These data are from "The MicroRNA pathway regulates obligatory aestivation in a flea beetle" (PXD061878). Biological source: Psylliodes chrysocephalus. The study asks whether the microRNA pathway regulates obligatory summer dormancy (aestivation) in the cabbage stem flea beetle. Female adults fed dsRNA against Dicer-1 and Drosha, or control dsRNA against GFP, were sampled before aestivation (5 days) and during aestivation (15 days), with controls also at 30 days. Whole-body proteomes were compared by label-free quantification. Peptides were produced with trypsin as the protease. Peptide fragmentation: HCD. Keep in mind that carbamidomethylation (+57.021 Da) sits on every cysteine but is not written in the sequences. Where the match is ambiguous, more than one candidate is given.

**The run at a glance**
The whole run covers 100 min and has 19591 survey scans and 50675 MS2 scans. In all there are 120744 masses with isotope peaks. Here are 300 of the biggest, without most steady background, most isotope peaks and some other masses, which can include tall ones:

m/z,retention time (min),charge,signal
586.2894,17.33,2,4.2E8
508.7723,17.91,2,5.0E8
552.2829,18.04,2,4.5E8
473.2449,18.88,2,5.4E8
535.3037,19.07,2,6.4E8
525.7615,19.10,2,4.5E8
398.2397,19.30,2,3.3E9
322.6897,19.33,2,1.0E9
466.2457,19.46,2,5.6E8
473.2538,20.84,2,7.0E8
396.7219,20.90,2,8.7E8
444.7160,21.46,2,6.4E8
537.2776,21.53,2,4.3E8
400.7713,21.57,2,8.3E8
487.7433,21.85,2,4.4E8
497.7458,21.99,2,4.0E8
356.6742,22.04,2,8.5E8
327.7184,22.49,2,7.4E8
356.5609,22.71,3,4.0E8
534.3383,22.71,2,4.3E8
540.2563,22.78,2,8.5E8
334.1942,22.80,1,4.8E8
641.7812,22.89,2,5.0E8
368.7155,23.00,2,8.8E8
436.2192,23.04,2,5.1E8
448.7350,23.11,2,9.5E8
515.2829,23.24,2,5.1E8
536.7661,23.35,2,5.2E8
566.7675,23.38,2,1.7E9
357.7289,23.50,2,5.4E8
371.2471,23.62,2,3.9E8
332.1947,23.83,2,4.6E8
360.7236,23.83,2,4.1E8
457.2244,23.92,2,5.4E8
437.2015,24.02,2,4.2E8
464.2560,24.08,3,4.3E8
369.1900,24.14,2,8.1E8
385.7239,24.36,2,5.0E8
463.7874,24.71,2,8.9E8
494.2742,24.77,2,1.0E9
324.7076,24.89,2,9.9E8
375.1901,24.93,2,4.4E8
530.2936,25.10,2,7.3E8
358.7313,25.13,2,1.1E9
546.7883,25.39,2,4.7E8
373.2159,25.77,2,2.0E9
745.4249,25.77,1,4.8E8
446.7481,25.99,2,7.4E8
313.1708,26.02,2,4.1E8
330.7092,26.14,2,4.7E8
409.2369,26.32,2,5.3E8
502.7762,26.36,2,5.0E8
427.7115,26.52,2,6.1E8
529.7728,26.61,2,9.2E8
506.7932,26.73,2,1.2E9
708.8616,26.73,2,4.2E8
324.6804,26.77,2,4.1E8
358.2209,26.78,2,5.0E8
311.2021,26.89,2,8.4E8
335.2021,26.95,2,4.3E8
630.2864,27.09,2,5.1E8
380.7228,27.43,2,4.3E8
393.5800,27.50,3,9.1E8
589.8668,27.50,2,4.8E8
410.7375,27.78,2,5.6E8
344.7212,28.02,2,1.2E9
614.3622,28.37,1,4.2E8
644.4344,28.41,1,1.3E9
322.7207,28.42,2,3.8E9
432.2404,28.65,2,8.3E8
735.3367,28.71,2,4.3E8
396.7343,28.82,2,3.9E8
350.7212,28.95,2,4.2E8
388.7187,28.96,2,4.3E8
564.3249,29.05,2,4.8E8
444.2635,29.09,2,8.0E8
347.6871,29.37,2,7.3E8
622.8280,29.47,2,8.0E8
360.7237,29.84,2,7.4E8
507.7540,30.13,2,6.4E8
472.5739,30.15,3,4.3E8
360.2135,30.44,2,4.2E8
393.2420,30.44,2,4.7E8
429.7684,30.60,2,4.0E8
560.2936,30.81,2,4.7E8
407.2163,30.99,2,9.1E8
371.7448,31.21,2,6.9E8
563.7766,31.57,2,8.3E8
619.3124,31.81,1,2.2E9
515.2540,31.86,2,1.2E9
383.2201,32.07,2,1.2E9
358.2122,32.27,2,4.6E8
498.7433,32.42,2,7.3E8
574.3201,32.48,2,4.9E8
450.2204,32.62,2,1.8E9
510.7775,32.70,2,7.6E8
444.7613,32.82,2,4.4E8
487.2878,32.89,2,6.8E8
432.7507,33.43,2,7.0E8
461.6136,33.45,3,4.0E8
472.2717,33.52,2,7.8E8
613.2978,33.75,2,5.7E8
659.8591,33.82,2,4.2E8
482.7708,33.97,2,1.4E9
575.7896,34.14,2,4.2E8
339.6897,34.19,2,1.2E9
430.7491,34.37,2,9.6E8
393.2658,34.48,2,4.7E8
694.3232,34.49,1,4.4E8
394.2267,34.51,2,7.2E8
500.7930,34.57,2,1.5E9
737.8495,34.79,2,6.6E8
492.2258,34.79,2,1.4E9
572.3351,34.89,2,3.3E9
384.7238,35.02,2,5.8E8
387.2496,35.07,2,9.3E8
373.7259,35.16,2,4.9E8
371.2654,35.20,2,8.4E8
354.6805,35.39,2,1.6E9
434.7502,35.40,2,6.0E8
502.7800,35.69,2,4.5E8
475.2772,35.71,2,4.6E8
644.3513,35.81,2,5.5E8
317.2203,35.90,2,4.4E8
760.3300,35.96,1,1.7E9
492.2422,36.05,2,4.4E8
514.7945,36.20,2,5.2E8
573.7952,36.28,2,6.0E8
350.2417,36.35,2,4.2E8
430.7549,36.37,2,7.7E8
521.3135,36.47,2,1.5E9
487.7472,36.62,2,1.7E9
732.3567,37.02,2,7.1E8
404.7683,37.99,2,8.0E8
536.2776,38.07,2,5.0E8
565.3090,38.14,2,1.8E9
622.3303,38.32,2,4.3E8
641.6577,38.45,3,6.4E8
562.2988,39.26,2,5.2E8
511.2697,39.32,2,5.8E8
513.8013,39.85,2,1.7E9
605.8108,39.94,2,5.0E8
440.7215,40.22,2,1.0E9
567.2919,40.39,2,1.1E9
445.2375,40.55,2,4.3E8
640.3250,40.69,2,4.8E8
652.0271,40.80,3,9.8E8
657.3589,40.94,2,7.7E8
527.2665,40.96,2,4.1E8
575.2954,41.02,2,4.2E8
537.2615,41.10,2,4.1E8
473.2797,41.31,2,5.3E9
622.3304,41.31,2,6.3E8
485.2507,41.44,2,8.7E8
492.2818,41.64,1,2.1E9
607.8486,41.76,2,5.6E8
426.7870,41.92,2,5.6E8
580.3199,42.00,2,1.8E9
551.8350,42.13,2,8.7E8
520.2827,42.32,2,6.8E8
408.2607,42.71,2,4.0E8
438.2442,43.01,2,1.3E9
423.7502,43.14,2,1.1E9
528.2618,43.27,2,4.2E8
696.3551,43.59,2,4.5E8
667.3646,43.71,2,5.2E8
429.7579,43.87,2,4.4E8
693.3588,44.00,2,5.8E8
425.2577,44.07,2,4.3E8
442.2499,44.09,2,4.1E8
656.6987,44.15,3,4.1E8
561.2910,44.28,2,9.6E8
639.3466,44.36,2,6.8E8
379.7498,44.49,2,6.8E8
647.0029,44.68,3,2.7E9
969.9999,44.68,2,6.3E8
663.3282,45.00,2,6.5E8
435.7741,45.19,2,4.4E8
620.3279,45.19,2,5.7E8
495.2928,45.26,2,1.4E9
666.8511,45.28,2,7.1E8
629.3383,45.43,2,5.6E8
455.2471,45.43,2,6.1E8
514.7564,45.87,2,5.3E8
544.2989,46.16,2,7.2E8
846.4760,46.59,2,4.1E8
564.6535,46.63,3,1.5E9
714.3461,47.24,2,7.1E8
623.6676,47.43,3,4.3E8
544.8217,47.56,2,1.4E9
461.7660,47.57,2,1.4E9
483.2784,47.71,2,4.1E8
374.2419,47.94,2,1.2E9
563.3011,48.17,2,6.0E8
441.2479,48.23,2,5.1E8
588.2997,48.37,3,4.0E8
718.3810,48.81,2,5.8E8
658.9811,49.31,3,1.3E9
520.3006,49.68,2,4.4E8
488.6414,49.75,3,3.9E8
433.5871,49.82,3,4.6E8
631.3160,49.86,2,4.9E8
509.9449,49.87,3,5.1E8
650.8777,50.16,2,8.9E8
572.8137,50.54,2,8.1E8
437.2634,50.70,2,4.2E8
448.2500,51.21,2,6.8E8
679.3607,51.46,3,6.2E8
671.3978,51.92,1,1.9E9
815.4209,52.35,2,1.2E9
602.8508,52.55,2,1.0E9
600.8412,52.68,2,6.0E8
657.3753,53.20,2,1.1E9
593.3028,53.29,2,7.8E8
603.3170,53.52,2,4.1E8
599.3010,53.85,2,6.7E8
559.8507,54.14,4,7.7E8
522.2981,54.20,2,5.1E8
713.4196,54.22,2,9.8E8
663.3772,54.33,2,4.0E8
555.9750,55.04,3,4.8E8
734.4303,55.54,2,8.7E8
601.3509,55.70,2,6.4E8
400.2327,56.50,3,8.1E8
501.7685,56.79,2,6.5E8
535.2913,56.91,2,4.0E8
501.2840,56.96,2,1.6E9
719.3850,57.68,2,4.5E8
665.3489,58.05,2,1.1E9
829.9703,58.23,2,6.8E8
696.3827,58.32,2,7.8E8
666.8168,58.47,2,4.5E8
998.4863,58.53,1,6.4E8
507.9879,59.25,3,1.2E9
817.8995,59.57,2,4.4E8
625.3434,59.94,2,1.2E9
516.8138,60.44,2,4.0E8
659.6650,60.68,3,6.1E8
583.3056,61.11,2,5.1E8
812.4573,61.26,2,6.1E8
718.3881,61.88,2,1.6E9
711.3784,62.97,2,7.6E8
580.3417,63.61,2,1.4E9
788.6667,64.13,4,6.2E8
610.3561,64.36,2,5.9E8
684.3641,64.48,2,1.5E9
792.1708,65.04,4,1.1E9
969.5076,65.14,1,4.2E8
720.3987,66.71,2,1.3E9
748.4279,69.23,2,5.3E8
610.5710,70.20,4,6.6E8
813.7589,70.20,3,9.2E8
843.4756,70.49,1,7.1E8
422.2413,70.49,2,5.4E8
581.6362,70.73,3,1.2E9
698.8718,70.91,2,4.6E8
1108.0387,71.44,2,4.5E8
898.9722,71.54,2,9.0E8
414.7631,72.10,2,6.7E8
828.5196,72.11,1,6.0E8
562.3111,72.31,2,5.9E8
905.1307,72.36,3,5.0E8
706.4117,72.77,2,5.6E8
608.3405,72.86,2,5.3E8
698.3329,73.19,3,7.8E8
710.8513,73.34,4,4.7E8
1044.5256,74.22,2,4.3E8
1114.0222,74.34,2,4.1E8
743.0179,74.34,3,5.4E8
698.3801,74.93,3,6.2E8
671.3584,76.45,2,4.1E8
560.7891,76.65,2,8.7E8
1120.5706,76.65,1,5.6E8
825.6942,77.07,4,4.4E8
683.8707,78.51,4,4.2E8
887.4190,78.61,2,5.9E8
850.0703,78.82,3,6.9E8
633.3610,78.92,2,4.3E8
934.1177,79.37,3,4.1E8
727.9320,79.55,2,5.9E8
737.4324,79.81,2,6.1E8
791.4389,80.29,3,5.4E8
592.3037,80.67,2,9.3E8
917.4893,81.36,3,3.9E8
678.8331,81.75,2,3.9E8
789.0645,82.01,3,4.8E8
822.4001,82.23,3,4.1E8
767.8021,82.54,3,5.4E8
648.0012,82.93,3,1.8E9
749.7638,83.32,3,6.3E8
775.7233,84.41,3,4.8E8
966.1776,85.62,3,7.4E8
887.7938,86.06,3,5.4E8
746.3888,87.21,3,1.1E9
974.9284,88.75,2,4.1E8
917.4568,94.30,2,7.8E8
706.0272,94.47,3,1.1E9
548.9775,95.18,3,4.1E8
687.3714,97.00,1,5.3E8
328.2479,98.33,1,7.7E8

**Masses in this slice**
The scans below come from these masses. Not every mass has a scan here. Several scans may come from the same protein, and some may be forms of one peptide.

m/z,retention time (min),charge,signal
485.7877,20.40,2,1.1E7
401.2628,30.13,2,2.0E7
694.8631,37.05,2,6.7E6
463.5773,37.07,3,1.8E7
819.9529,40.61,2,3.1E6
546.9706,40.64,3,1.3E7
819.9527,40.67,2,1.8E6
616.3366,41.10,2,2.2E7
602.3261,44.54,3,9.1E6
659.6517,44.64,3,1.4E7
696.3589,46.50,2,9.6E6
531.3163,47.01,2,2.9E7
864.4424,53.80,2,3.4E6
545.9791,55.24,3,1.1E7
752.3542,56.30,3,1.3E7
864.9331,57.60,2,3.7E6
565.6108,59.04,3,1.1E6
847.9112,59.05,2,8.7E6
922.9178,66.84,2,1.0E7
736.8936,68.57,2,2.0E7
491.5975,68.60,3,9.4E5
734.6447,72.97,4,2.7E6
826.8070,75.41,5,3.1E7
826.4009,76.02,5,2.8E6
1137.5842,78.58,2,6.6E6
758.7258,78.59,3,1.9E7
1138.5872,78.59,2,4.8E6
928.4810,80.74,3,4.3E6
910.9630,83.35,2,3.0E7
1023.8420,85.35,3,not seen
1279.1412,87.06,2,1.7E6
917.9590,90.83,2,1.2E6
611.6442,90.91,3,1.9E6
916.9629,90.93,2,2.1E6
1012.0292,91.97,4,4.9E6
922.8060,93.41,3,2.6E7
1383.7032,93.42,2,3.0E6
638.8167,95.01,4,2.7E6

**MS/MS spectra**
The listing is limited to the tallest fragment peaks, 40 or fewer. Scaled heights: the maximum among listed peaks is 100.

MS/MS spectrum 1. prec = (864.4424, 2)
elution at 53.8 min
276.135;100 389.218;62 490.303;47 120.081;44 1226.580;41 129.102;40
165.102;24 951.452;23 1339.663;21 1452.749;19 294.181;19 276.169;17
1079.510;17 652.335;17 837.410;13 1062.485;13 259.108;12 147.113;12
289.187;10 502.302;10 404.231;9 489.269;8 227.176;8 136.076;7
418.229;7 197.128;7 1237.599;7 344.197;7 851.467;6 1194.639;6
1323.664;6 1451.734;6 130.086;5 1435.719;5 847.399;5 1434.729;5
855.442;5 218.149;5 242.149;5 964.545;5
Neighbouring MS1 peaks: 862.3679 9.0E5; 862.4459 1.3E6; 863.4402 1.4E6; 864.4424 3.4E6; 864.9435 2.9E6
Putative peptide: FQLLFQNGQYAEAAK
Chance of being right: 99%
Protein: Clathrin heavy chain (PSYICH_LOCUS11920, A0A9P0GDL2)
Fragment assignments: 276.135 b2, 389.218 b3, 120.081 imm. F, 1226.580 y11, 129.102 y1-H2O, 951.452 y9, 1339.663 y12, 1452.749 y13, 1079.510 y10, 652.335 y6, 837.410 y8, 1062.485 y10-NH3, 259.108 b2-NH3, 147.113 y1, 289.187 y3, 502.302 b4, 489.269 y5, 227.176 internal-LL, 136.076 imm. Y, 418.229 y4, 130.086 y1-NH3, 1435.719 y13-NH3, 1434.729 y13-H2O, 855.442 precursor-H2O++, 218.149 y2, 242.149 internal-QL

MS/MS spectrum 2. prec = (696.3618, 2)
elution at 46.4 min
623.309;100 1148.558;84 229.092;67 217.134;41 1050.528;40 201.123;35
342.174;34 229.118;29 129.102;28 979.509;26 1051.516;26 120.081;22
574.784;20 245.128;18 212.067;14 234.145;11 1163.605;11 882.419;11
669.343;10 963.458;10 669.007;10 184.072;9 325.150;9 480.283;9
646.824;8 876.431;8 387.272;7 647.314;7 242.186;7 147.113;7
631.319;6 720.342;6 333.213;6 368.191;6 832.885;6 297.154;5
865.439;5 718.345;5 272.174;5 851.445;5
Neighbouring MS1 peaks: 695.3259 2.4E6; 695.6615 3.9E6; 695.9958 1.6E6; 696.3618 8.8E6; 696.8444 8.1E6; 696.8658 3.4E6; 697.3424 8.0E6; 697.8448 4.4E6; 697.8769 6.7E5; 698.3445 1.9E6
Putative peptide: NNLAGAEELFVSK
Chance of being right: 99%
Protein: Clathrin heavy chain (PSYICH_LOCUS11920, A0A9P0GDL2)
Fragment assignments: 229.092 b2, 342.174 b3, 129.102 y1-H2O, 979.509 y9, 120.081 imm. F, 212.067 b2-NH3, 234.145 y2, 325.150 b3-NH3, 480.283 y4, 147.113 y1, 333.213 y3, 851.445 y7

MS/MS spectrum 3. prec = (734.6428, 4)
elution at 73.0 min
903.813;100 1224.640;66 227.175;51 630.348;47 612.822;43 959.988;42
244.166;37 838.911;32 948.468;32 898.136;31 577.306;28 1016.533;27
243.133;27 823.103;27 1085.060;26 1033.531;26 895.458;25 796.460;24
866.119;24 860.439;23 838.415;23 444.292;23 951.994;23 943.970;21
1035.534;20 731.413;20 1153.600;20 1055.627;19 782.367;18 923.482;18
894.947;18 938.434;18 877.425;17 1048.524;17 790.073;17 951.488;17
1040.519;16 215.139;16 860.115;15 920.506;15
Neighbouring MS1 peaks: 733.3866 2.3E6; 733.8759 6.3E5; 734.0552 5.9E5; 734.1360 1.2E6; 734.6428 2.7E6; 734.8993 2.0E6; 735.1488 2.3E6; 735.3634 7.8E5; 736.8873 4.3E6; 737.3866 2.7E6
Putative peptide: LILEVAQHLGENTVRTIAMDGTEGIVR
Chance of being right: 90%
Fragment assignments: 903.813 y25+++, 227.175 b2, 959.988 y18++, 1016.533 y19++, 823.103 y23+++, 1085.060 y20++, 866.119 y24+++, 444.292 y4, 951.994 y18-NH3++ 13C, 731.413 y7, 1048.524 y10, 790.073 y22+++, 951.488 y18-NH3++

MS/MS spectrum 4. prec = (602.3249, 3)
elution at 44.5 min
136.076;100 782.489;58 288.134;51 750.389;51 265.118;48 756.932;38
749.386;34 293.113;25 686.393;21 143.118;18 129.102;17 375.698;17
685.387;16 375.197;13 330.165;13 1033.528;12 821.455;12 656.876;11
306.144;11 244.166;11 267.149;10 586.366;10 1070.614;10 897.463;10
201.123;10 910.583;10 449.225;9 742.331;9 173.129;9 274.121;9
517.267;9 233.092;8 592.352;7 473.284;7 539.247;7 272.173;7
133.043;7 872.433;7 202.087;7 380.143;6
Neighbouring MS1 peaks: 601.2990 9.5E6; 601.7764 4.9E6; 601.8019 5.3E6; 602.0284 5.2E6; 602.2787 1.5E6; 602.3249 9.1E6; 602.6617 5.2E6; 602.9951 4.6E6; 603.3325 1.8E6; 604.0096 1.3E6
Putative peptide: YESLELCKPVLLQGR
Chance of being right: 99%
Protein: Clathrin heavy chain (PSYICH_LOCUS11920, A0A9P0GDL2)
Fragment assignments: 136.076 imm. Y, 782.489 y7, 265.118 a2, 756.932 y13++, 293.113 b2, 330.165 internal-ESL, 821.455 y14++, 656.876 y11++, 586.366 y5, 1070.614 y9, 201.123 internal-SL, 910.583 y8, 173.129 internal-SL-CO, 274.121 internal-LC, 592.352 y10++, 473.284 y4, 133.043 imm. C(cam), 380.143 b3

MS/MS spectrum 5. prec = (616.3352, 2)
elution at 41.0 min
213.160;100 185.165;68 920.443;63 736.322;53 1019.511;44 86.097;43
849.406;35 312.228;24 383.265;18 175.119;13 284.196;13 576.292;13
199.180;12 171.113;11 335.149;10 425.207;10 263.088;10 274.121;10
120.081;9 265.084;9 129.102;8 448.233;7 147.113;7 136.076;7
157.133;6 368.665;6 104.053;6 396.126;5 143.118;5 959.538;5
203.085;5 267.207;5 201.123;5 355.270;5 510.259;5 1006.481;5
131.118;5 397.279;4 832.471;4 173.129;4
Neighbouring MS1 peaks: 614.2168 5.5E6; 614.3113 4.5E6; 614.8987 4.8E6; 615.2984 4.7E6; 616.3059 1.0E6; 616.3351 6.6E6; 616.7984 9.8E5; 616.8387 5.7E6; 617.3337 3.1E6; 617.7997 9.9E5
Putative peptide: VLVAICQICR
Chance of being right: 99%
Protein: PCI domain-containing protein (PSYICH_LOCUS10605, A0A9P0GHI3)
Fragment assignments: 213.160 b2, 185.165 a2, 920.443 y7, 736.322 y5, 1019.511 y8, 86.097 imm. L/I, 849.406 y6, 312.228 b3, 383.265 b4, 175.119 y1, 284.196 internal-LVA, 576.292 y4, 171.113 internal-VA, 335.149 y2, 425.207 y6++, 274.121 internal-IC, 448.233 y3, 368.665 y5++, 143.118 internal-VA-CO, 355.270 a4, 510.259 y8++, 397.279 internal-LVAI

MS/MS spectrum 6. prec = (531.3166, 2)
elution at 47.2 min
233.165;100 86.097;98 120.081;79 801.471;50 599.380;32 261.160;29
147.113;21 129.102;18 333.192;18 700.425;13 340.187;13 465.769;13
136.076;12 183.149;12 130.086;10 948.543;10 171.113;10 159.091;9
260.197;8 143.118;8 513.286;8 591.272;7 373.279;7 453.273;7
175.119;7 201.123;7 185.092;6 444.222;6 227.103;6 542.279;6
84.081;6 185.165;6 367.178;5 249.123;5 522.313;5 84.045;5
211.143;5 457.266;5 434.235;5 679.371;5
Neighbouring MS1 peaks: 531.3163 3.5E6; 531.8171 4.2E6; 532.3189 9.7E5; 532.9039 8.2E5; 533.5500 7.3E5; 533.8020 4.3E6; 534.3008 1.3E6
Putative peptide: LFTTPELIK
Chance of being right: 99%
Protein: PCI domain-containing protein (PSYICH_LOCUS10605, A0A9P0GHI3)
Fragment assignments: 233.165 a2, 86.097 imm. L/I, 120.081 imm. F, 801.471 y7, 599.380 y5, 261.160 b2, 147.113 y1, 129.102 y1-H2O, 700.425 y6, 340.187 internal-PEL, 465.769 y8-H2O++, 130.086 y1-NH3, 948.543 y8, 260.197 y2, 373.279 y3, 453.273 internal-PELI, 227.103 internal-PE, 84.081 imm. K-NH3, 249.123 internal-FT, 522.313 precursor-H2O++, 84.045 imm. E-H2O

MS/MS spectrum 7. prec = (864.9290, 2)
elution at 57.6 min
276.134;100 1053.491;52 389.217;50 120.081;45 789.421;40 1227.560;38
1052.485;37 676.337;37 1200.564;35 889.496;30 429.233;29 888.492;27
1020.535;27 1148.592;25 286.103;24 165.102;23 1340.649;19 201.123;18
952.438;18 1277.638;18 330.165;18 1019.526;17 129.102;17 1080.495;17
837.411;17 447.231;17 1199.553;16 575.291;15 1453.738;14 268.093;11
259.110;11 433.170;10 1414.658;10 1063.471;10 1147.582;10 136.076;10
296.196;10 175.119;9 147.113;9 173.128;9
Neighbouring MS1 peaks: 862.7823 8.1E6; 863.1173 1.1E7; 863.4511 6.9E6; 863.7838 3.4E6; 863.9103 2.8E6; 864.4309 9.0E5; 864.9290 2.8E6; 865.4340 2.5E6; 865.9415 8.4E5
Relative to scan 1, the neutral mass is about 0.97 Da heavier. The peaks in common include scan 1's b2, b3, y1 and y8. Moved by the same mass: that scan's y9 to 952.438, y10 to 1080.495, y11 to 1227.560, y12 to 1340.649, y13 to 1453.738.
Putative peptide: FQLLFQN(+0.98)GQYAEAAK
Chance of being right: 99%
Protein: Clathrin heavy chain (PSYICH_LOCUS11920, A0A9P0GDL2)
Fragment assignments: 276.134 b2, 389.217 b3, 120.081 imm. F, 1227.560 y11, 1340.649 y12, 201.123 y2-NH3, 952.438 y9, 129.102 y1-H2O, 1080.495 y10, 837.411 y8, 1453.738 y13, 259.110 b2-NH3, 1063.471 y10-NH3, 136.076 imm. Y, 147.113 y1

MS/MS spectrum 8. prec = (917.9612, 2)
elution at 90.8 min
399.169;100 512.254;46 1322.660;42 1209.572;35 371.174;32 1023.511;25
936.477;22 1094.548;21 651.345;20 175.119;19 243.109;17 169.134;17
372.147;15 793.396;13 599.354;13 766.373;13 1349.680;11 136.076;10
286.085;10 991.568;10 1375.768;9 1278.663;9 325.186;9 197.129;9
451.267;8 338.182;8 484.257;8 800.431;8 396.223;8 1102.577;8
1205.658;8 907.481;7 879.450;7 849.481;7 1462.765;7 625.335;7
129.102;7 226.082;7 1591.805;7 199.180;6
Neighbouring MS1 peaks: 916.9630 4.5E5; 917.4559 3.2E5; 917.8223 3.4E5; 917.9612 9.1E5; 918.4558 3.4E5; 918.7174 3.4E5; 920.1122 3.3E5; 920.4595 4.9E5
Putative peptide: NQELAEELLGWFLDR isolated at M+2
Chance of being right: 50%
Protein: Clathrin heavy chain (PSYICH_LOCUS11920, A0A9P0GDL2), if the peptide is right
Fragment assignments: 1023.511 b9-NH3, 175.119 y1, 243.109 b2, 372.147 b3, 793.396 y6, 226.082 b2-NH3

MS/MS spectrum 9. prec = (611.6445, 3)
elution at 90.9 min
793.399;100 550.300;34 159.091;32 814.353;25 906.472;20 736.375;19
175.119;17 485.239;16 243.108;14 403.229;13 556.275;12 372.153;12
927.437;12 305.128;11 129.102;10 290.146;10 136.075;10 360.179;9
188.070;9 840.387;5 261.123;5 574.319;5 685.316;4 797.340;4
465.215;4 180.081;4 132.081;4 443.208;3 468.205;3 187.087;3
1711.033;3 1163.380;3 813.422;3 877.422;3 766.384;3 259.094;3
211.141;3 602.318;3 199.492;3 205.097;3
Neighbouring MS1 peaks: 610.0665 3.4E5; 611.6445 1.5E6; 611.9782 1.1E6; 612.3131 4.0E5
Putative peptide: NQELAEELLGWFLDR
Chance of being right: 99%
Protein: Clathrin heavy chain (PSYICH_LOCUS11920, A0A9P0GDL2)
Fragment assignments: 793.399 y6, 550.300 y4, 159.091 imm. W, 814.353 b7, 906.472 y7, 736.375 y5, 175.119 y1, 485.239 b4, 243.108 b2, 403.229 y3, 556.275 b5, 372.153 b3, 927.437 b8, 290.146 y2, 360.179 y5-NH3++, 685.316 b6, 797.340 b7-NH3, 468.205 b4-NH3, 259.094 internal-EE

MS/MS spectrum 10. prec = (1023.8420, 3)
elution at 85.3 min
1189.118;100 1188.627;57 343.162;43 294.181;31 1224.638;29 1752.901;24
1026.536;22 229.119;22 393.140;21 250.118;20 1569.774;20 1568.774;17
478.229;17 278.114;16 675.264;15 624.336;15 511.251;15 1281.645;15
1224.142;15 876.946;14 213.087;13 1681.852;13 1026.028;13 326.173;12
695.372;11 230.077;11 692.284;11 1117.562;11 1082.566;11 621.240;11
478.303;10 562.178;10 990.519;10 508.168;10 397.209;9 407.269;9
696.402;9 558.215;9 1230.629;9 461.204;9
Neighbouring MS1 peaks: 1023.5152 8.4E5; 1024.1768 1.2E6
Putative peptide: LDNYDAPDIANIAINSHLYEEAFAIFK isolated at M+2
Chance of being right: 99%
Protein: Clathrin heavy chain (PSYICH_LOCUS11920, A0A9P0GDL2)
Fragment assignments: 1188.627 y21++, 343.162 b3, 294.181 y2, 1224.638 y22++ 13C, 1752.901 y15, 1026.536 y18++ 13C, 229.119 b2, 393.140 internal-DNY, 250.118 internal-NY-CO, 1569.774 y13 13C, 1568.774 y13, 278.114 internal-NY, 675.264 b6-NH3, 624.336 internal-PDIANI, 511.251 internal-PDIAN, 1281.645 y23++, 1224.142 y22++, 876.946 y15++, 213.087 internal-PD, 1681.852 y14, 1026.028 y18++, 326.173 internal-PDI, 230.077 internal-DN, 692.284 b6, 1117.562 y9, 1082.566 y19++, 621.240 b5, 478.303 y4, 990.519 y17++, 508.168 internal-DNYD, 397.209 internal-APDI, 407.269 y3, 696.402 y6, 1230.629 y10

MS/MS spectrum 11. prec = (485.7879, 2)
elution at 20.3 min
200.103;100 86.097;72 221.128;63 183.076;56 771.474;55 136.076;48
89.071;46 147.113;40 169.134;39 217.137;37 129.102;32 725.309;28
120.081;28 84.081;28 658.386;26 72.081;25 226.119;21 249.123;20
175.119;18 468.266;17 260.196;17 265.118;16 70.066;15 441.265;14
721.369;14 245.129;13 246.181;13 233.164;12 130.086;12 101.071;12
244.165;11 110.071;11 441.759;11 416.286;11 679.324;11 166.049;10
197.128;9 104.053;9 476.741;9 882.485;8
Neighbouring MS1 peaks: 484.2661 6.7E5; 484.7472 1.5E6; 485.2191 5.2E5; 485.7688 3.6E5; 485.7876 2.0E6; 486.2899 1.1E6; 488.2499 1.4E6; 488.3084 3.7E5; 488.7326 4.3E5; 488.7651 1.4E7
Putative peptide: AQLNQGLVK
Chance of being right: 99%
Protein: Clathrin heavy chain (PSYICH_LOCUS11920, A0A9P0GDL2)
Fragment assignments: 200.103 b2, 86.097 imm. L/I, 183.076 b2-NH3, 771.474 y7, 147.113 y1, 129.102 y1-H2O, 84.081 imm. K-NH3, 658.386 y6, 72.081 imm. V, 246.181 y2, 130.086 y1-NH3, 101.071 imm. Q, 441.759 y8-NH3++, 416.286 y4

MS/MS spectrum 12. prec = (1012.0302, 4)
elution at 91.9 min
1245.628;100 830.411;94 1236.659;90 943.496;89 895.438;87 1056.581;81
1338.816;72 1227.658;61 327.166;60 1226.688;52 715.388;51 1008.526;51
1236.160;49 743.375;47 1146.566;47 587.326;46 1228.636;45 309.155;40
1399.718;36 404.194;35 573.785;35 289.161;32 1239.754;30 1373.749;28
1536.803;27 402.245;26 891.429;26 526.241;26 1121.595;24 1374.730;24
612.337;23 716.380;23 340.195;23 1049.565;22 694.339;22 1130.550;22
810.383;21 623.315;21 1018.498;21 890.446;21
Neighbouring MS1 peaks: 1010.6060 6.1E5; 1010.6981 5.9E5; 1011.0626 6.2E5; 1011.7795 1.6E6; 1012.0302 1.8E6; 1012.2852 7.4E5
Putative peptide: TPATIQMFQQVPTQPGQNSPLLQYFGILLDQGQLNR isolated at M+3
Chance of being right: 85%
Protein: Clathrin heavy chain (PSYICH_LOCUS11920, A0A9P0GDL2)
Fragment assignments: 1245.628 b11, 830.411 y7, 1236.659 y22++ 13C, 943.496 y8, 1056.581 y9, 1227.658 y22-NH3++, 327.166 internal-PTQ, 1226.688 y11, 715.388 y6, 1236.160 y22++, 743.375 b7, 1146.566 b10, 587.326 y5, 309.155 internal-PTQ-H2O, 404.194 internal-FQQ, 289.161 y2, 1373.749 y12, 1536.803 y13, 402.245 y3, 612.337 b6, 1018.498 b9, 890.446 b8

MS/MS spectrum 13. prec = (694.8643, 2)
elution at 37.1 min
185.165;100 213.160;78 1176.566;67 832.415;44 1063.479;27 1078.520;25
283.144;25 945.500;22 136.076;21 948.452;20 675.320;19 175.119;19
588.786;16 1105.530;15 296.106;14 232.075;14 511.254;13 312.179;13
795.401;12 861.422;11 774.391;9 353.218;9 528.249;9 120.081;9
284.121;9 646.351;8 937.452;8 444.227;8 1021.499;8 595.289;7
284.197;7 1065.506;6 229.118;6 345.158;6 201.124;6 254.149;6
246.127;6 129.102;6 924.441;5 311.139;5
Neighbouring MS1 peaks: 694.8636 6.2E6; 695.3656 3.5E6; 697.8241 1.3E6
Putative peptide: IVLDSSVFSEHR
Chance of being right: 99%
Protein: Clathrin heavy chain (PSYICH_LOCUS11920, A0A9P0GDL2)
Fragment assignments: 185.165 a2, 213.160 b2, 1176.566 y10, 1063.479 y9, 948.452 y8, 675.320 y5, 175.119 y1, 588.786 y10++, 312.179 y2, 861.422 y7, 774.391 y6, 528.249 y4, 120.081 imm. F, 229.118 internal-LD, 201.124 internal-LD-CO

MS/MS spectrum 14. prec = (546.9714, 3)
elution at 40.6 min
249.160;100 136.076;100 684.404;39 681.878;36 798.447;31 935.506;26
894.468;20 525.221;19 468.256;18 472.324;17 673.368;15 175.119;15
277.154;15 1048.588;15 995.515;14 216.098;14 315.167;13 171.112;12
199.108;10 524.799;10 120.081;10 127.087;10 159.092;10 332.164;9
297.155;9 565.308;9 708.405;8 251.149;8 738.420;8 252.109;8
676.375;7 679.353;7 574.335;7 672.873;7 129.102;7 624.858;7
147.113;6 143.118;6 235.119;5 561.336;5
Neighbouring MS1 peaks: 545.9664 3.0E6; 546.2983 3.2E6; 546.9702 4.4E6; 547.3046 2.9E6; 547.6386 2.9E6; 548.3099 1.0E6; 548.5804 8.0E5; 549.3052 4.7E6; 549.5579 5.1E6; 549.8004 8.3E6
Putative peptide: YINTVLHNPDLALR
Chance of being right: 99%
Protein: Clathrin heavy chain (PSYICH_LOCUS11920, A0A9P0GDL2)
Fragment assignments: 249.160 a2, 136.076 imm. Y, 684.404 y6, 681.878 y12++, 798.447 y7, 935.506 y8, 468.256 y8++, 472.324 y4, 673.368 y12-NH3++, 175.119 y1, 277.154 b2, 1048.588 y9, 216.098 internal-NT, 315.167 internal-NTV, 524.799 y9++, 297.155 internal-NTV-H2O, 251.149 internal-LH, 738.420 y13++, 252.109 internal-HN, 574.335 y10++, 672.873 y12-H2O++, 624.858 y11++

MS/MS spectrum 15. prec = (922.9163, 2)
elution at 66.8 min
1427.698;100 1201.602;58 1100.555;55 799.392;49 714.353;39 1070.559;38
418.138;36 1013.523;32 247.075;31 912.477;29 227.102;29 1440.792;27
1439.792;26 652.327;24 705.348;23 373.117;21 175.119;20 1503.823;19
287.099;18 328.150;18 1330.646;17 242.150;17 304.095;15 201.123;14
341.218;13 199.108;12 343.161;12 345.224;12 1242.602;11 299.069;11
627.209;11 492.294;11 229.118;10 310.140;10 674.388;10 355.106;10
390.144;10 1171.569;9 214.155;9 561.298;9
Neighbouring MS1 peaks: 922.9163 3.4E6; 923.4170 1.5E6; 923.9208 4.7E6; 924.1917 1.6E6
Putative peptide: MDGNPETSTLFCFAVR
Chance of being right: 99%
Protein: Clathrin heavy chain (PSYICH_LOCUS11920, A0A9P0GDL2)
Fragment assignments: 1427.698 y12, 1201.602 y10, 1100.555 y9, 799.392 y6, 714.353 y12++, 418.138 b4, 1013.523 y8, 247.075 b2, 912.477 y7, 227.102 internal-PE, 652.327 y5, 705.348 y12-H2O++, 175.119 y1, 287.099 internal-DGN, 328.150 internal-PET, 1330.646 y11, 304.095 b3, 199.108 internal-PE-CO, 345.224 y3, 627.209 b6-NH3, 492.294 y4, 310.140 internal-PET-H2O, 390.144 a4

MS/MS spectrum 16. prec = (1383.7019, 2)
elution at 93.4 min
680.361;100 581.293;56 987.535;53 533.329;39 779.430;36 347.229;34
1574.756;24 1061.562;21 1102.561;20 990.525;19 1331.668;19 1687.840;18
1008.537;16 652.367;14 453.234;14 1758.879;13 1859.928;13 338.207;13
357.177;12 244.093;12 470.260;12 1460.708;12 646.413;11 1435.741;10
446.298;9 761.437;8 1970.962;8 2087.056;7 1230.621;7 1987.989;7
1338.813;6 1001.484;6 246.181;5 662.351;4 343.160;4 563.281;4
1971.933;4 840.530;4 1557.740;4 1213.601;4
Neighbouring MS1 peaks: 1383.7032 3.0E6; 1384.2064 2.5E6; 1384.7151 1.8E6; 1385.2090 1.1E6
Putative peptide: (-17.03)-QLIDQVVQTALNETQDPEDISVTVK
Chance of being right: 99%
Protein: Clathrin heavy chain (PSYICH_LOCUS11920, A0A9P0GDL2)
Fragment assignments: 680.361 b6, 581.293 b5, 987.535 y9, 533.329 y5, 779.430 b7, 347.229 y3, 1574.756 y14, 1061.562 b10-H2O, 1102.561 y10, 990.525 b9-H2O, 1331.668 y12, 1687.840 y15, 1008.537 b9, 652.367 a6, 453.234 b4, 1758.879 y16, 1859.928 y17, 338.207 b3, 357.177 internal-IDQ, 244.093 internal-DQ, 470.260 internal-LIDQ, 1460.708 y13, 646.413 y6, 1435.741 b13, 446.298 y4, 761.437 y7, 1970.962 y18-NH3, 2087.056 y19, 1230.621 y11, 1987.989 y18, 246.181 y2, 662.351 b6-H2O, 343.160 internal-DQV, 563.281 b5-H2O, 1557.740 y14-NH3, 1213.601 y11-NH3

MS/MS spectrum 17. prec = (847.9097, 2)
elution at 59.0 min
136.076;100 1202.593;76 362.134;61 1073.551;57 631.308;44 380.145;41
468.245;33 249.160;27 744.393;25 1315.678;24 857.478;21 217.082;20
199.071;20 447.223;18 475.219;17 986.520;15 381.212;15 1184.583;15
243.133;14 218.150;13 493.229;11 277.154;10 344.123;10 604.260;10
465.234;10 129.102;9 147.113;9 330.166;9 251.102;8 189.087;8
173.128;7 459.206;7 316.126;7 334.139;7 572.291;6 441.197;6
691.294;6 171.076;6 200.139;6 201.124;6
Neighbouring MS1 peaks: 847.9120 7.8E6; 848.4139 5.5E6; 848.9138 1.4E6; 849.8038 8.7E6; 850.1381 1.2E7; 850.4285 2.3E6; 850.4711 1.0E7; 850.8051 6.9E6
Putative peptide: ESYIESELIYSYAK
Chance of being right: 99%
Protein: Clathrin heavy chain (PSYICH_LOCUS11920, A0A9P0GDL2)
Fragment assignments: 136.076 imm. Y, 1202.593 y10, 362.134 b3-H2O, 1073.551 y9, 631.308 y5, 380.145 b3, 468.245 y4, 249.160 internal-YI-CO, 744.393 y6, 1315.678 y11, 857.478 y7, 217.082 b2, 199.071 b2-H2O, 475.219 b4-H2O, 986.520 y8, 381.212 y3, 1184.583 y10-H2O, 243.133 internal-IE, 218.150 y2, 493.229 b4, 277.154 internal-YI, 604.260 b5-H2O, 465.234 a4, 129.102 y1-H2O, 147.113 y1, 330.166 internal-IES, 251.102 internal-SY, 189.087 a2, 459.206 internal-IESE, 691.294 b6-H2O, 200.139 y2-H2O, 201.124 y2-NH3

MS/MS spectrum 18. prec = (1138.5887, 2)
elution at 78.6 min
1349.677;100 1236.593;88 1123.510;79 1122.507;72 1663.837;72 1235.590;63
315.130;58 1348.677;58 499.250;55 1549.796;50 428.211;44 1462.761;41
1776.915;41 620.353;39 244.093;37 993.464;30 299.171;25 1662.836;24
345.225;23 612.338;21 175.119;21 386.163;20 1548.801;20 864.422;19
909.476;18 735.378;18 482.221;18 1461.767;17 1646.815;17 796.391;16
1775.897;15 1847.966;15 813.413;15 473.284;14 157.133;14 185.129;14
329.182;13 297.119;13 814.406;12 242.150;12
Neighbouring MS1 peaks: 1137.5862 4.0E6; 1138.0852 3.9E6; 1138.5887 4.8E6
Putative peptide: AINEALNSLLIEEEDFQGLR isolated at M+2
Chance of being right: 95%
Protein: Clathrin heavy chain (PSYICH_LOCUS11920, A0A9P0GDL2)
Fragment assignments: 1349.677 y11 13C, 1236.593 y10 13C, 1123.510 y9 13C, 1122.507 y9, 1663.837 y14 13C, 1235.590 y10, 315.130 internal-NEA, 1348.677 y11, 499.250 b5, 1549.796 y13 13C, 428.211 b4, 1462.761 y12 13C, 620.353 y5, 244.093 internal-NE, 993.464 y8, 299.171 b3, 1662.836 y14, 345.225 y3, 612.338 b6, 175.119 y1, 1548.801 y13, 864.422 y7, 909.476 b9-NH3, 735.378 y6, 482.221 b5-NH3, 1461.767 y12, 796.391 b8-NH3, 813.413 b8, 473.284 y4, 157.133 a2, 185.129 b2, 297.119 internal-NEA-H2O

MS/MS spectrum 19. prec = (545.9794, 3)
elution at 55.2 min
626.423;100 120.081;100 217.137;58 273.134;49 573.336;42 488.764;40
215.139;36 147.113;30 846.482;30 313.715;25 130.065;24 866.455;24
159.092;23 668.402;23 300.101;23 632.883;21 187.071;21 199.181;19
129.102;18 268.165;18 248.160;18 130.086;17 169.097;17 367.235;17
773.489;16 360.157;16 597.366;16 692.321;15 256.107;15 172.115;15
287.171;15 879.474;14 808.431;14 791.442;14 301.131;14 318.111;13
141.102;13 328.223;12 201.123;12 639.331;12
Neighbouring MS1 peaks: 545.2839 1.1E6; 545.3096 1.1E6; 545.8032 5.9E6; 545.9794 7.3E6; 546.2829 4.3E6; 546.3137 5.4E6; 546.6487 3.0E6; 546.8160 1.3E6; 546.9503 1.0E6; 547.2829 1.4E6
Putative peptide: NWAALNEHIILLTK
Chance of being right: 90%
Protein: PCI domain-containing protein (PSYICH_LOCUS10605, A0A9P0GHI3)
Fragment assignments: 273.134 a2, 147.113 y1, 159.092 imm. W, 668.402 y12++, 632.883 y11++, 129.102 y1-H2O, 248.160 y2, 130.086 y1-NH3, 597.366 y10++, 301.131 b2, 328.223 internal-LLT

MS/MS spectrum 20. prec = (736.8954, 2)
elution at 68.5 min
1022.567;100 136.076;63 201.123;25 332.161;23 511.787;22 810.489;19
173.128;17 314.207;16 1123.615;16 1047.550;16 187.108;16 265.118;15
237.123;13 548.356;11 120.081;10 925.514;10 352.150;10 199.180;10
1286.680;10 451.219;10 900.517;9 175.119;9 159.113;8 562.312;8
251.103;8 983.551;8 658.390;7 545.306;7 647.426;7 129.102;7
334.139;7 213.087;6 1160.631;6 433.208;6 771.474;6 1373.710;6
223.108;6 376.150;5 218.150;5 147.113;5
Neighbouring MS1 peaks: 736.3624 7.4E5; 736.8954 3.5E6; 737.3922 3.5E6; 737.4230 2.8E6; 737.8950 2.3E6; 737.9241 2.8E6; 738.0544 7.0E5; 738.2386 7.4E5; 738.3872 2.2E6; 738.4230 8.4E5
Putative peptide: VSYTPDYVFLLR
Chance of being right: 99%
Protein: Clathrin heavy chain (PSYICH_LOCUS11920, A0A9P0GDL2)
Fragment assignments: 1022.567 y8, 136.076 imm. Y, 332.161 b3-H2O, 511.787 y8++, 810.489 y6, 1123.615 y9, 187.108 b2, 265.118 internal-YT, 237.123 internal-YT-CO, 548.356 y4, 120.081 imm. F, 925.514 y7, 352.150 internal-SYT, 1286.680 y10, 451.219 b4, 175.119 y1, 159.113 a2, 562.312 y9++, 251.103 internal-SY, 647.426 y5, 334.139 internal-SYT-H2O, 213.087 internal-PD, 433.208 b4-H2O, 1373.710 y11, 223.108 internal-SY-CO, 376.150 internal-PDY

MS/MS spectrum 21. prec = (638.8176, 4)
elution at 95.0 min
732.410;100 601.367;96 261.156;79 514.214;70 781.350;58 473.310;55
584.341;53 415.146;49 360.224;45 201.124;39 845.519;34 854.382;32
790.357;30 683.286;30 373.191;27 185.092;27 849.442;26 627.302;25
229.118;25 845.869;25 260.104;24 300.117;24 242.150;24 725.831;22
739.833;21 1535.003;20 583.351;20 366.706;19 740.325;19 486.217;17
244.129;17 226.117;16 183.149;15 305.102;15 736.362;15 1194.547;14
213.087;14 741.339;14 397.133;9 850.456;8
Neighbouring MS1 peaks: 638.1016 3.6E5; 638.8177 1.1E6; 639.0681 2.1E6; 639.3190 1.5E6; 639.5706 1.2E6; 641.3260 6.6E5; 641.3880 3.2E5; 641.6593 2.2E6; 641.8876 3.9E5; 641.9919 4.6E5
Putative peptide: DPSDVLNDWAHDLTQLMQLVNK
Chance of being right: 99%
Protein: PCI domain-containing protein (PSYICH_LOCUS10605, A0A9P0GHI3)
Fragment assignments: 732.410 y6, 601.367 y5, 261.156 y2, 514.214 b5, 781.350 b14-H2O++, 473.310 y4, 584.341 y5-NH3, 415.146 b4, 360.224 y3, 201.124 internal-DL-CO, 854.382 b15++, 790.357 b14++, 683.286 b12++, 373.191 internal-QLM, 185.092 a2, 627.302 b6, 229.118 internal-DL, 845.869 b15-NH3++, 260.104 internal-MQ, 300.117 b3, 242.150 internal-QL, 739.833 b13++, 366.706 y6++, 486.217 a5, 244.129 y2-NH3, 213.087 b2, 741.339 b7, 397.133 b4-H2O

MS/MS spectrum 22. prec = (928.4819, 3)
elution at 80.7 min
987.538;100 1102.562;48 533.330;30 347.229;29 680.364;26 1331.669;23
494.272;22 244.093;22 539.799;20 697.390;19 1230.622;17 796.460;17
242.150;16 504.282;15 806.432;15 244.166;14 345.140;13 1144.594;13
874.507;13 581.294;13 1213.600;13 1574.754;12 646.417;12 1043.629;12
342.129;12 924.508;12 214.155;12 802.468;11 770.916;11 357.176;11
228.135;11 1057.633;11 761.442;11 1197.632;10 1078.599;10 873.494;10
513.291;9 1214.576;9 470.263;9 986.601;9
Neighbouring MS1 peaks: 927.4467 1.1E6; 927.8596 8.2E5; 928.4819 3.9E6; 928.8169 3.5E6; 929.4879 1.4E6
Against scan 16, the neutral mass is about 17.03 Da heavier. Shared peaks include that scan's y5, y6, y7, y9, y10, y11, y12 and y14. Moved by the same mass: that scan's b4 to 470.263, b6 to 697.390, b7 to 796.460.
Putative peptide: QLIDQVVQTALNETQDPEDISVTVK
Chance of being right: 99%
Protein: Clathrin heavy chain (PSYICH_LOCUS11920, A0A9P0GDL2)
Fragment assignments: 987.538 y9, 1102.562 y10, 533.330 y5, 347.229 y3, 680.364 b6-NH3, 1331.669 y12, 494.272 y9++, 244.093 internal-DQ, 697.390 b6, 1230.622 y11, 796.460 b7, 242.150 b2, 345.140 internal-NET, 581.294 b5-NH3, 1213.600 y11-NH3, 1574.754 y14, 646.417 y6, 342.129 internal-DPE, 924.508 b8, 214.155 a2, 357.176 internal-IDQ, 228.135 internal-QV, 761.442 y7, 1078.599 b10-H2O, 470.263 b4

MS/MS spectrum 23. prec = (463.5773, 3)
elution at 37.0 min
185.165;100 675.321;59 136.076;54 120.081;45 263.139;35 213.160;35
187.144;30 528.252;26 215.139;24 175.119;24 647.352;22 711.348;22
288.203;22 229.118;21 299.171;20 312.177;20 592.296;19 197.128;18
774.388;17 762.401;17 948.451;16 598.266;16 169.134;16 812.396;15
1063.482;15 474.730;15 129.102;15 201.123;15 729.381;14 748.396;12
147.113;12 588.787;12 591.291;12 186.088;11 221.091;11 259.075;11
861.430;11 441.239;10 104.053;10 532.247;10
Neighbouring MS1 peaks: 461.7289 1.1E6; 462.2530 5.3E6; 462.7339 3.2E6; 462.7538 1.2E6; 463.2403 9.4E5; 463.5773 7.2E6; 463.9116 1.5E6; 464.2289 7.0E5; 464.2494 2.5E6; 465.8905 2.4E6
Same neutral mass as scan 13, in a different charge state and at about the same time. The peaks in common include that scan's y2, y4, y5, y6, y7, y8, y9 and y10++.
Putative peptide: IVLDSSVFSEHR
Chance of being right: 99%
Protein: Clathrin heavy chain (PSYICH_LOCUS11920, A0A9P0GDL2)
Fragment assignments: 185.165 a2, 675.321 y5, 120.081 imm. F, 213.160 b2, 528.252 y4, 175.119 y1, 229.118 internal-LD, 312.177 y2, 774.388 y6, 948.451 y8, 1063.482 y9, 474.730 y8++, 201.123 internal-LD-CO, 588.787 y10++, 861.430 y7, 532.247 y9++

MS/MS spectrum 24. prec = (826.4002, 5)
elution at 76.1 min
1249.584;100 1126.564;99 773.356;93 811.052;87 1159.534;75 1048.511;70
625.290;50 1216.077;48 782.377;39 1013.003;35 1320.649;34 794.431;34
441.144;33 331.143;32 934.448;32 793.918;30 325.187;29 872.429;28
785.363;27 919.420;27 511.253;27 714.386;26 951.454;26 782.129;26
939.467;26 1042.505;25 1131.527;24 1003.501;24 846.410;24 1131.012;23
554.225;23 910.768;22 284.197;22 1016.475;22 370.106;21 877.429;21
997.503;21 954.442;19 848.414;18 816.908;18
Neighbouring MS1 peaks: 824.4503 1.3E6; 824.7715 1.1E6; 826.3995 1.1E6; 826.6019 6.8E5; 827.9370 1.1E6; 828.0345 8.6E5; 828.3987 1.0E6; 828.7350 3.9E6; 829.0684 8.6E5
Putative peptide: LLEMNLMSAPQVADAILGNN(+0.98)MFTHYDRPHVAQLCEK
Chance of being right: 35%
Could also be: LLEMNLMSAPQVADAILGN(+0.98)NMFTHYDRPHVAQLCEK (30%); LLEMNLMSAPQVADAILGNNMFTHYDRPHVAQ(+0.98)LCEK (15%)
Protein: Clathrin heavy chain (PSYICH_LOCUS11920, A0A9P0GDL2), if the peptide is right
Fragment assignments, taking the likeliest candidate: 773.356 y19+++, 811.052 y20+++, 1159.534 y19++, 1216.077 y20++, 934.448 y24+++, 325.187 internal-PQV, 872.429 y22+++, 511.253 internal-PQVAD, 714.386 b6, 1042.505 y27+++, 1003.501 b9, 1131.012 y18++, 910.768 y23+++, 284.197 internal-ILG, 1016.475 y16++, 877.429 y14++

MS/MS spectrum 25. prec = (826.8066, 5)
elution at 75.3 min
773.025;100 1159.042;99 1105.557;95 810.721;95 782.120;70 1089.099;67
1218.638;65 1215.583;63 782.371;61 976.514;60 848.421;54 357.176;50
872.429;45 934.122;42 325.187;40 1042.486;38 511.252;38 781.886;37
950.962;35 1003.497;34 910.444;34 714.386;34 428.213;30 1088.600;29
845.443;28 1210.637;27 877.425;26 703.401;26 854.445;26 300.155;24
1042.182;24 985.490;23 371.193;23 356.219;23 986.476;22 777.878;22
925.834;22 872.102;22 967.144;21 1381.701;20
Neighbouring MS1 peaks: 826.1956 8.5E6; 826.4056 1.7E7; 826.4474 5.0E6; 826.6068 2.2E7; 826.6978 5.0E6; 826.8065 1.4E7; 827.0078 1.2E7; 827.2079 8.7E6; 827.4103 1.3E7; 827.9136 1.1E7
Putative peptide: LLEMNLMSAPQVADAILGNNMFTHYDRPHVAQLCEK isolated at M+3
Chance of being right: 85%
Protein: Clathrin heavy chain (PSYICH_LOCUS11920, A0A9P0GDL2)
Fragment assignments: 773.025 y19+++, 1159.042 y19++, 810.721 y20+++, 1215.583 y20++, 848.421 y21+++, 357.176 internal-VADA, 872.429 y22+++ 13C, 934.122 y24+++, 325.187 internal-PQV, 511.252 internal-PQVAD, 950.962 y15++, 1003.497 b9, 910.444 y23+++, 714.386 b6, 845.443 b7, 877.425 y14++, 300.155 internal-DAI, 1042.182 y27+++, 985.490 b9-H2O, 371.193 internal-ADAI, 356.219 b3, 986.476 b9-NH3, 872.102 y22+++, 967.144 y25+++, 1381.701 b13-NH3

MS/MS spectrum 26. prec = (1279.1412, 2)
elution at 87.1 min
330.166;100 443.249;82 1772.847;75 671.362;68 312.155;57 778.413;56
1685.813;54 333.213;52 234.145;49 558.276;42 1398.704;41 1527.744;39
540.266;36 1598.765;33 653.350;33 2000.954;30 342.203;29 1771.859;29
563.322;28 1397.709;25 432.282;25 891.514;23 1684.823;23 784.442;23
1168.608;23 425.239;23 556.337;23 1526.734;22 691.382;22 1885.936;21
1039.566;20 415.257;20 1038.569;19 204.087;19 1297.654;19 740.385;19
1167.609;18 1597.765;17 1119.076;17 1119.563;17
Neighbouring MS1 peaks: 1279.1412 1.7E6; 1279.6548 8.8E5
Putative peptide: ISELLDLSSAETEEFLSQMVVSK isolated at M+2
Chance of being right: 99%
Protein: PCI domain-containing protein (PSYICH_LOCUS10605, A0A9P0GHI3)
Fragment assignments: 330.166 b3, 443.249 b4, 671.362 b6, 312.155 b3-H2O, 778.413 y7, 1685.813 y15 13C, 333.213 y3, 234.145 y2, 1398.704 y12 13C, 1527.744 y13 13C, 1598.765 y14 13C, 653.350 b6-H2O, 342.203 internal-LLD, 1771.859 y16, 563.322 y5, 1397.709 y12, 432.282 y4, 1684.823 y15, 784.442 b7, 1168.608 y10 13C, 425.239 b4-H2O, 556.337 b5, 1526.734 y13, 691.382 y6, 1039.566 y9 13C, 415.257 y4-NH3, 1038.569 y9, 1167.609 y10, 1597.765 y14

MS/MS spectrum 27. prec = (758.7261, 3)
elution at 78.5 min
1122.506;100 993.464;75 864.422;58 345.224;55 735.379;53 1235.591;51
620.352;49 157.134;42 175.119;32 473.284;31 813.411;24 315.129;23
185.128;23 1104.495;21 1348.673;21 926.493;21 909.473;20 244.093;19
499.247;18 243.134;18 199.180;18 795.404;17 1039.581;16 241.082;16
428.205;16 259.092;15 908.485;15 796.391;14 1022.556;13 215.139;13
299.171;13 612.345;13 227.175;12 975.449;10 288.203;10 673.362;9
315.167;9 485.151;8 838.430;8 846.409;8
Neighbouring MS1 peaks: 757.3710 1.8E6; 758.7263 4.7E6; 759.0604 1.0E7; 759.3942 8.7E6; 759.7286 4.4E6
Putative peptide: AINEALNSLLIEEEDFQGLR
Chance of being right: 99%
Protein: Clathrin heavy chain (PSYICH_LOCUS11920, A0A9P0GDL2)
Fragment assignments: 1122.506 y9, 993.464 y8, 864.422 y7, 345.224 y3, 735.379 y6, 1235.591 y10, 620.352 y5, 157.134 a2, 175.119 y1, 473.284 y4, 813.411 b8, 315.129 internal-NEA, 185.128 b2, 1104.495 y9-H2O, 1348.673 y11, 926.493 b9, 909.473 b9-NH3, 244.093 internal-NE, 499.247 b5, 243.134 internal-IE, 199.180 internal-LL-CO, 795.404 b8-H2O, 1039.581 b10, 241.082 internal-EE-H2O, 259.092 internal-EE, 908.485 b9-H2O, 796.391 b8-NH3, 1022.556 b10-NH3, 215.139 internal-IE-CO, 299.171 b3, 227.175 internal-LL, 975.449 y8-H2O, 288.203 y2, 315.167 internal-LNS, 846.409 y7-H2O

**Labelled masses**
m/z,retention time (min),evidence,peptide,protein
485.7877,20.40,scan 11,AQLNQGLVK,Clathrin heavy chain (A0A9P0GDL2)
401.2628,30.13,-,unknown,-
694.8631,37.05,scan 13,IVLDSSVFSEHR,Clathrin heavy chain (A0A9P0GDL2)
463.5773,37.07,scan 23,IVLDSSVFSEHR,Clathrin heavy chain (A0A9P0GDL2)
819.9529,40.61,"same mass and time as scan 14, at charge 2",YINTVLHNPDLALR,Clathrin heavy chain (A0A9P0GDL2)
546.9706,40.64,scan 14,YINTVLHNPDLALR,Clathrin heavy chain (A0A9P0GDL2)
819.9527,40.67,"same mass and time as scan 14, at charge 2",YINTVLHNPDLALR,Clathrin heavy chain (A0A9P0GDL2)
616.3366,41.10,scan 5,VLVAICQICR,PCI domain-containing protein (A0A9P0GHI3)
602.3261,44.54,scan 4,YESLELCKPVLLQGR,Clathrin heavy chain (A0A9P0GDL2)
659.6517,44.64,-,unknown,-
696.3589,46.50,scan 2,NNLAGAEELFVSK,Clathrin heavy chain (A0A9P0GDL2)
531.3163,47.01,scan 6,LFTTPELIK,PCI domain-containing protein (A0A9P0GHI3)
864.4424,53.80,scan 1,FQLLFQNGQYAEAAK,Clathrin heavy chain (A0A9P0GDL2)
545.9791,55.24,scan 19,NWAALNEHIILLTK,PCI domain-containing protein (A0A9P0GHI3)
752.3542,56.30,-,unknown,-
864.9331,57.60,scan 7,FQLLFQN(+0.98)GQYAEAAK,Clathrin heavy chain (A0A9P0GDL2)
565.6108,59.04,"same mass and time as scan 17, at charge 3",ESYIESELIYSYAK,Clathrin heavy chain (A0A9P0GDL2)
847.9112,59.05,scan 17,ESYIESELIYSYAK,Clathrin heavy chain (A0A9P0GDL2)
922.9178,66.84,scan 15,MDGNPETSTLFCFAVR,Clathrin heavy chain (A0A9P0GDL2)
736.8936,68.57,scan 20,VSYTPDYVFLLR,Clathrin heavy chain (A0A9P0GDL2)
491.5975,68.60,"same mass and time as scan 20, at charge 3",VSYTPDYVFLLR,Clathrin heavy chain (A0A9P0GDL2)
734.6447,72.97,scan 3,LILEVAQHLGENTVRTIAMDGTEGIVR,-
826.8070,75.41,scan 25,LLEMNLMSAPQVADAILGNNMFTHYDRPHVAQLCEK isolated at M+3,Clathrin heavy chain (A0A9P0GDL2)
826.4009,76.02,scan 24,LLEMNLMSAPQVADAILGNN(+0.98)MFTHYDRPHVAQLCEK (only a guess),"Clathrin heavy chain (A0A9P0GDL2), if the peptide is right"
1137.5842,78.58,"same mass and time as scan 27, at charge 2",AINEALNSLLIEEEDFQGLR,Clathrin heavy chain (A0A9P0GDL2)
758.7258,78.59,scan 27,AINEALNSLLIEEEDFQGLR,Clathrin heavy chain (A0A9P0GDL2)
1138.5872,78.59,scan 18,AINEALNSLLIEEEDFQGLR isolated at M+2,Clathrin heavy chain (A0A9P0GDL2)
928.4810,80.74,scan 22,QLIDQVVQTALNETQDPEDISVTVK,Clathrin heavy chain (A0A9P0GDL2)
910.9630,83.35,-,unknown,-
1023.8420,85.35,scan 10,LDNYDAPDIANIAINSHLYEEAFAIFK isolated at M+2,Clathrin heavy chain (A0A9P0GDL2)
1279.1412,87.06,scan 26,ISELLDLSSAETEEFLSQMVVSK isolated at M+2,PCI domain-containing protein (A0A9P0GHI3)
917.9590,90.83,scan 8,NQELAEELLGWFLDR isolated at M+2 (only a guess),"Clathrin heavy chain (A0A9P0GDL2), if the peptide is right"
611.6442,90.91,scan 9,NQELAEELLGWFLDR,Clathrin heavy chain (A0A9P0GDL2)
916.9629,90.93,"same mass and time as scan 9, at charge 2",NQELAEELLGWFLDR,Clathrin heavy chain (A0A9P0GDL2)
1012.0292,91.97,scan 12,TPATIQMFQQVPTQPGQNSPLLQYFGILLDQGQLNR isolated at M+3,Clathrin heavy chain (A0A9P0GDL2)
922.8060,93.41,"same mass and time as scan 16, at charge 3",(-17.03)-QLIDQVVQTALNETQDPEDISVTVK,Clathrin heavy chain (A0A9P0GDL2)
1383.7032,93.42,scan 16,(-17.03)-QLIDQVVQTALNETQDPEDISVTVK,Clathrin heavy chain (A0A9P0GDL2)
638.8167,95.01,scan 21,DPSDVLNDWAHDLTQLMQLVNK,PCI domain-containing protein (A0A9P0GHI3)

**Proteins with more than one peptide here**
- Scans 1, 2, 4, 7, 9, 10, 11, 12, 13, 14, 15, 16, 17, 18, 20, 22, 23, 25 and 27: 15 peptides of Clathrin heavy chain (PSYICH_LOCUS11920, A0A9P0GDL2). These scans cover residues 213-228, 344-357, 362-389, 401-451, 515-526, 591-626, 976-1000, 1018-1029, 1054-1080, 1121-1129, 1173-1186, 1469-1488 and 1553-1567 of its 1684 residues. Scans 8 and 24 may belong here too.
- Scans 5, 6, 19, 21 and 26: 5 peptides of PCI domain-containing protein (PSYICH_LOCUS10605, A0A9P0GHI3). These scans cover residues 64-73, 77-90, 306-314, 369-391 and 411-432 of its 452 residues.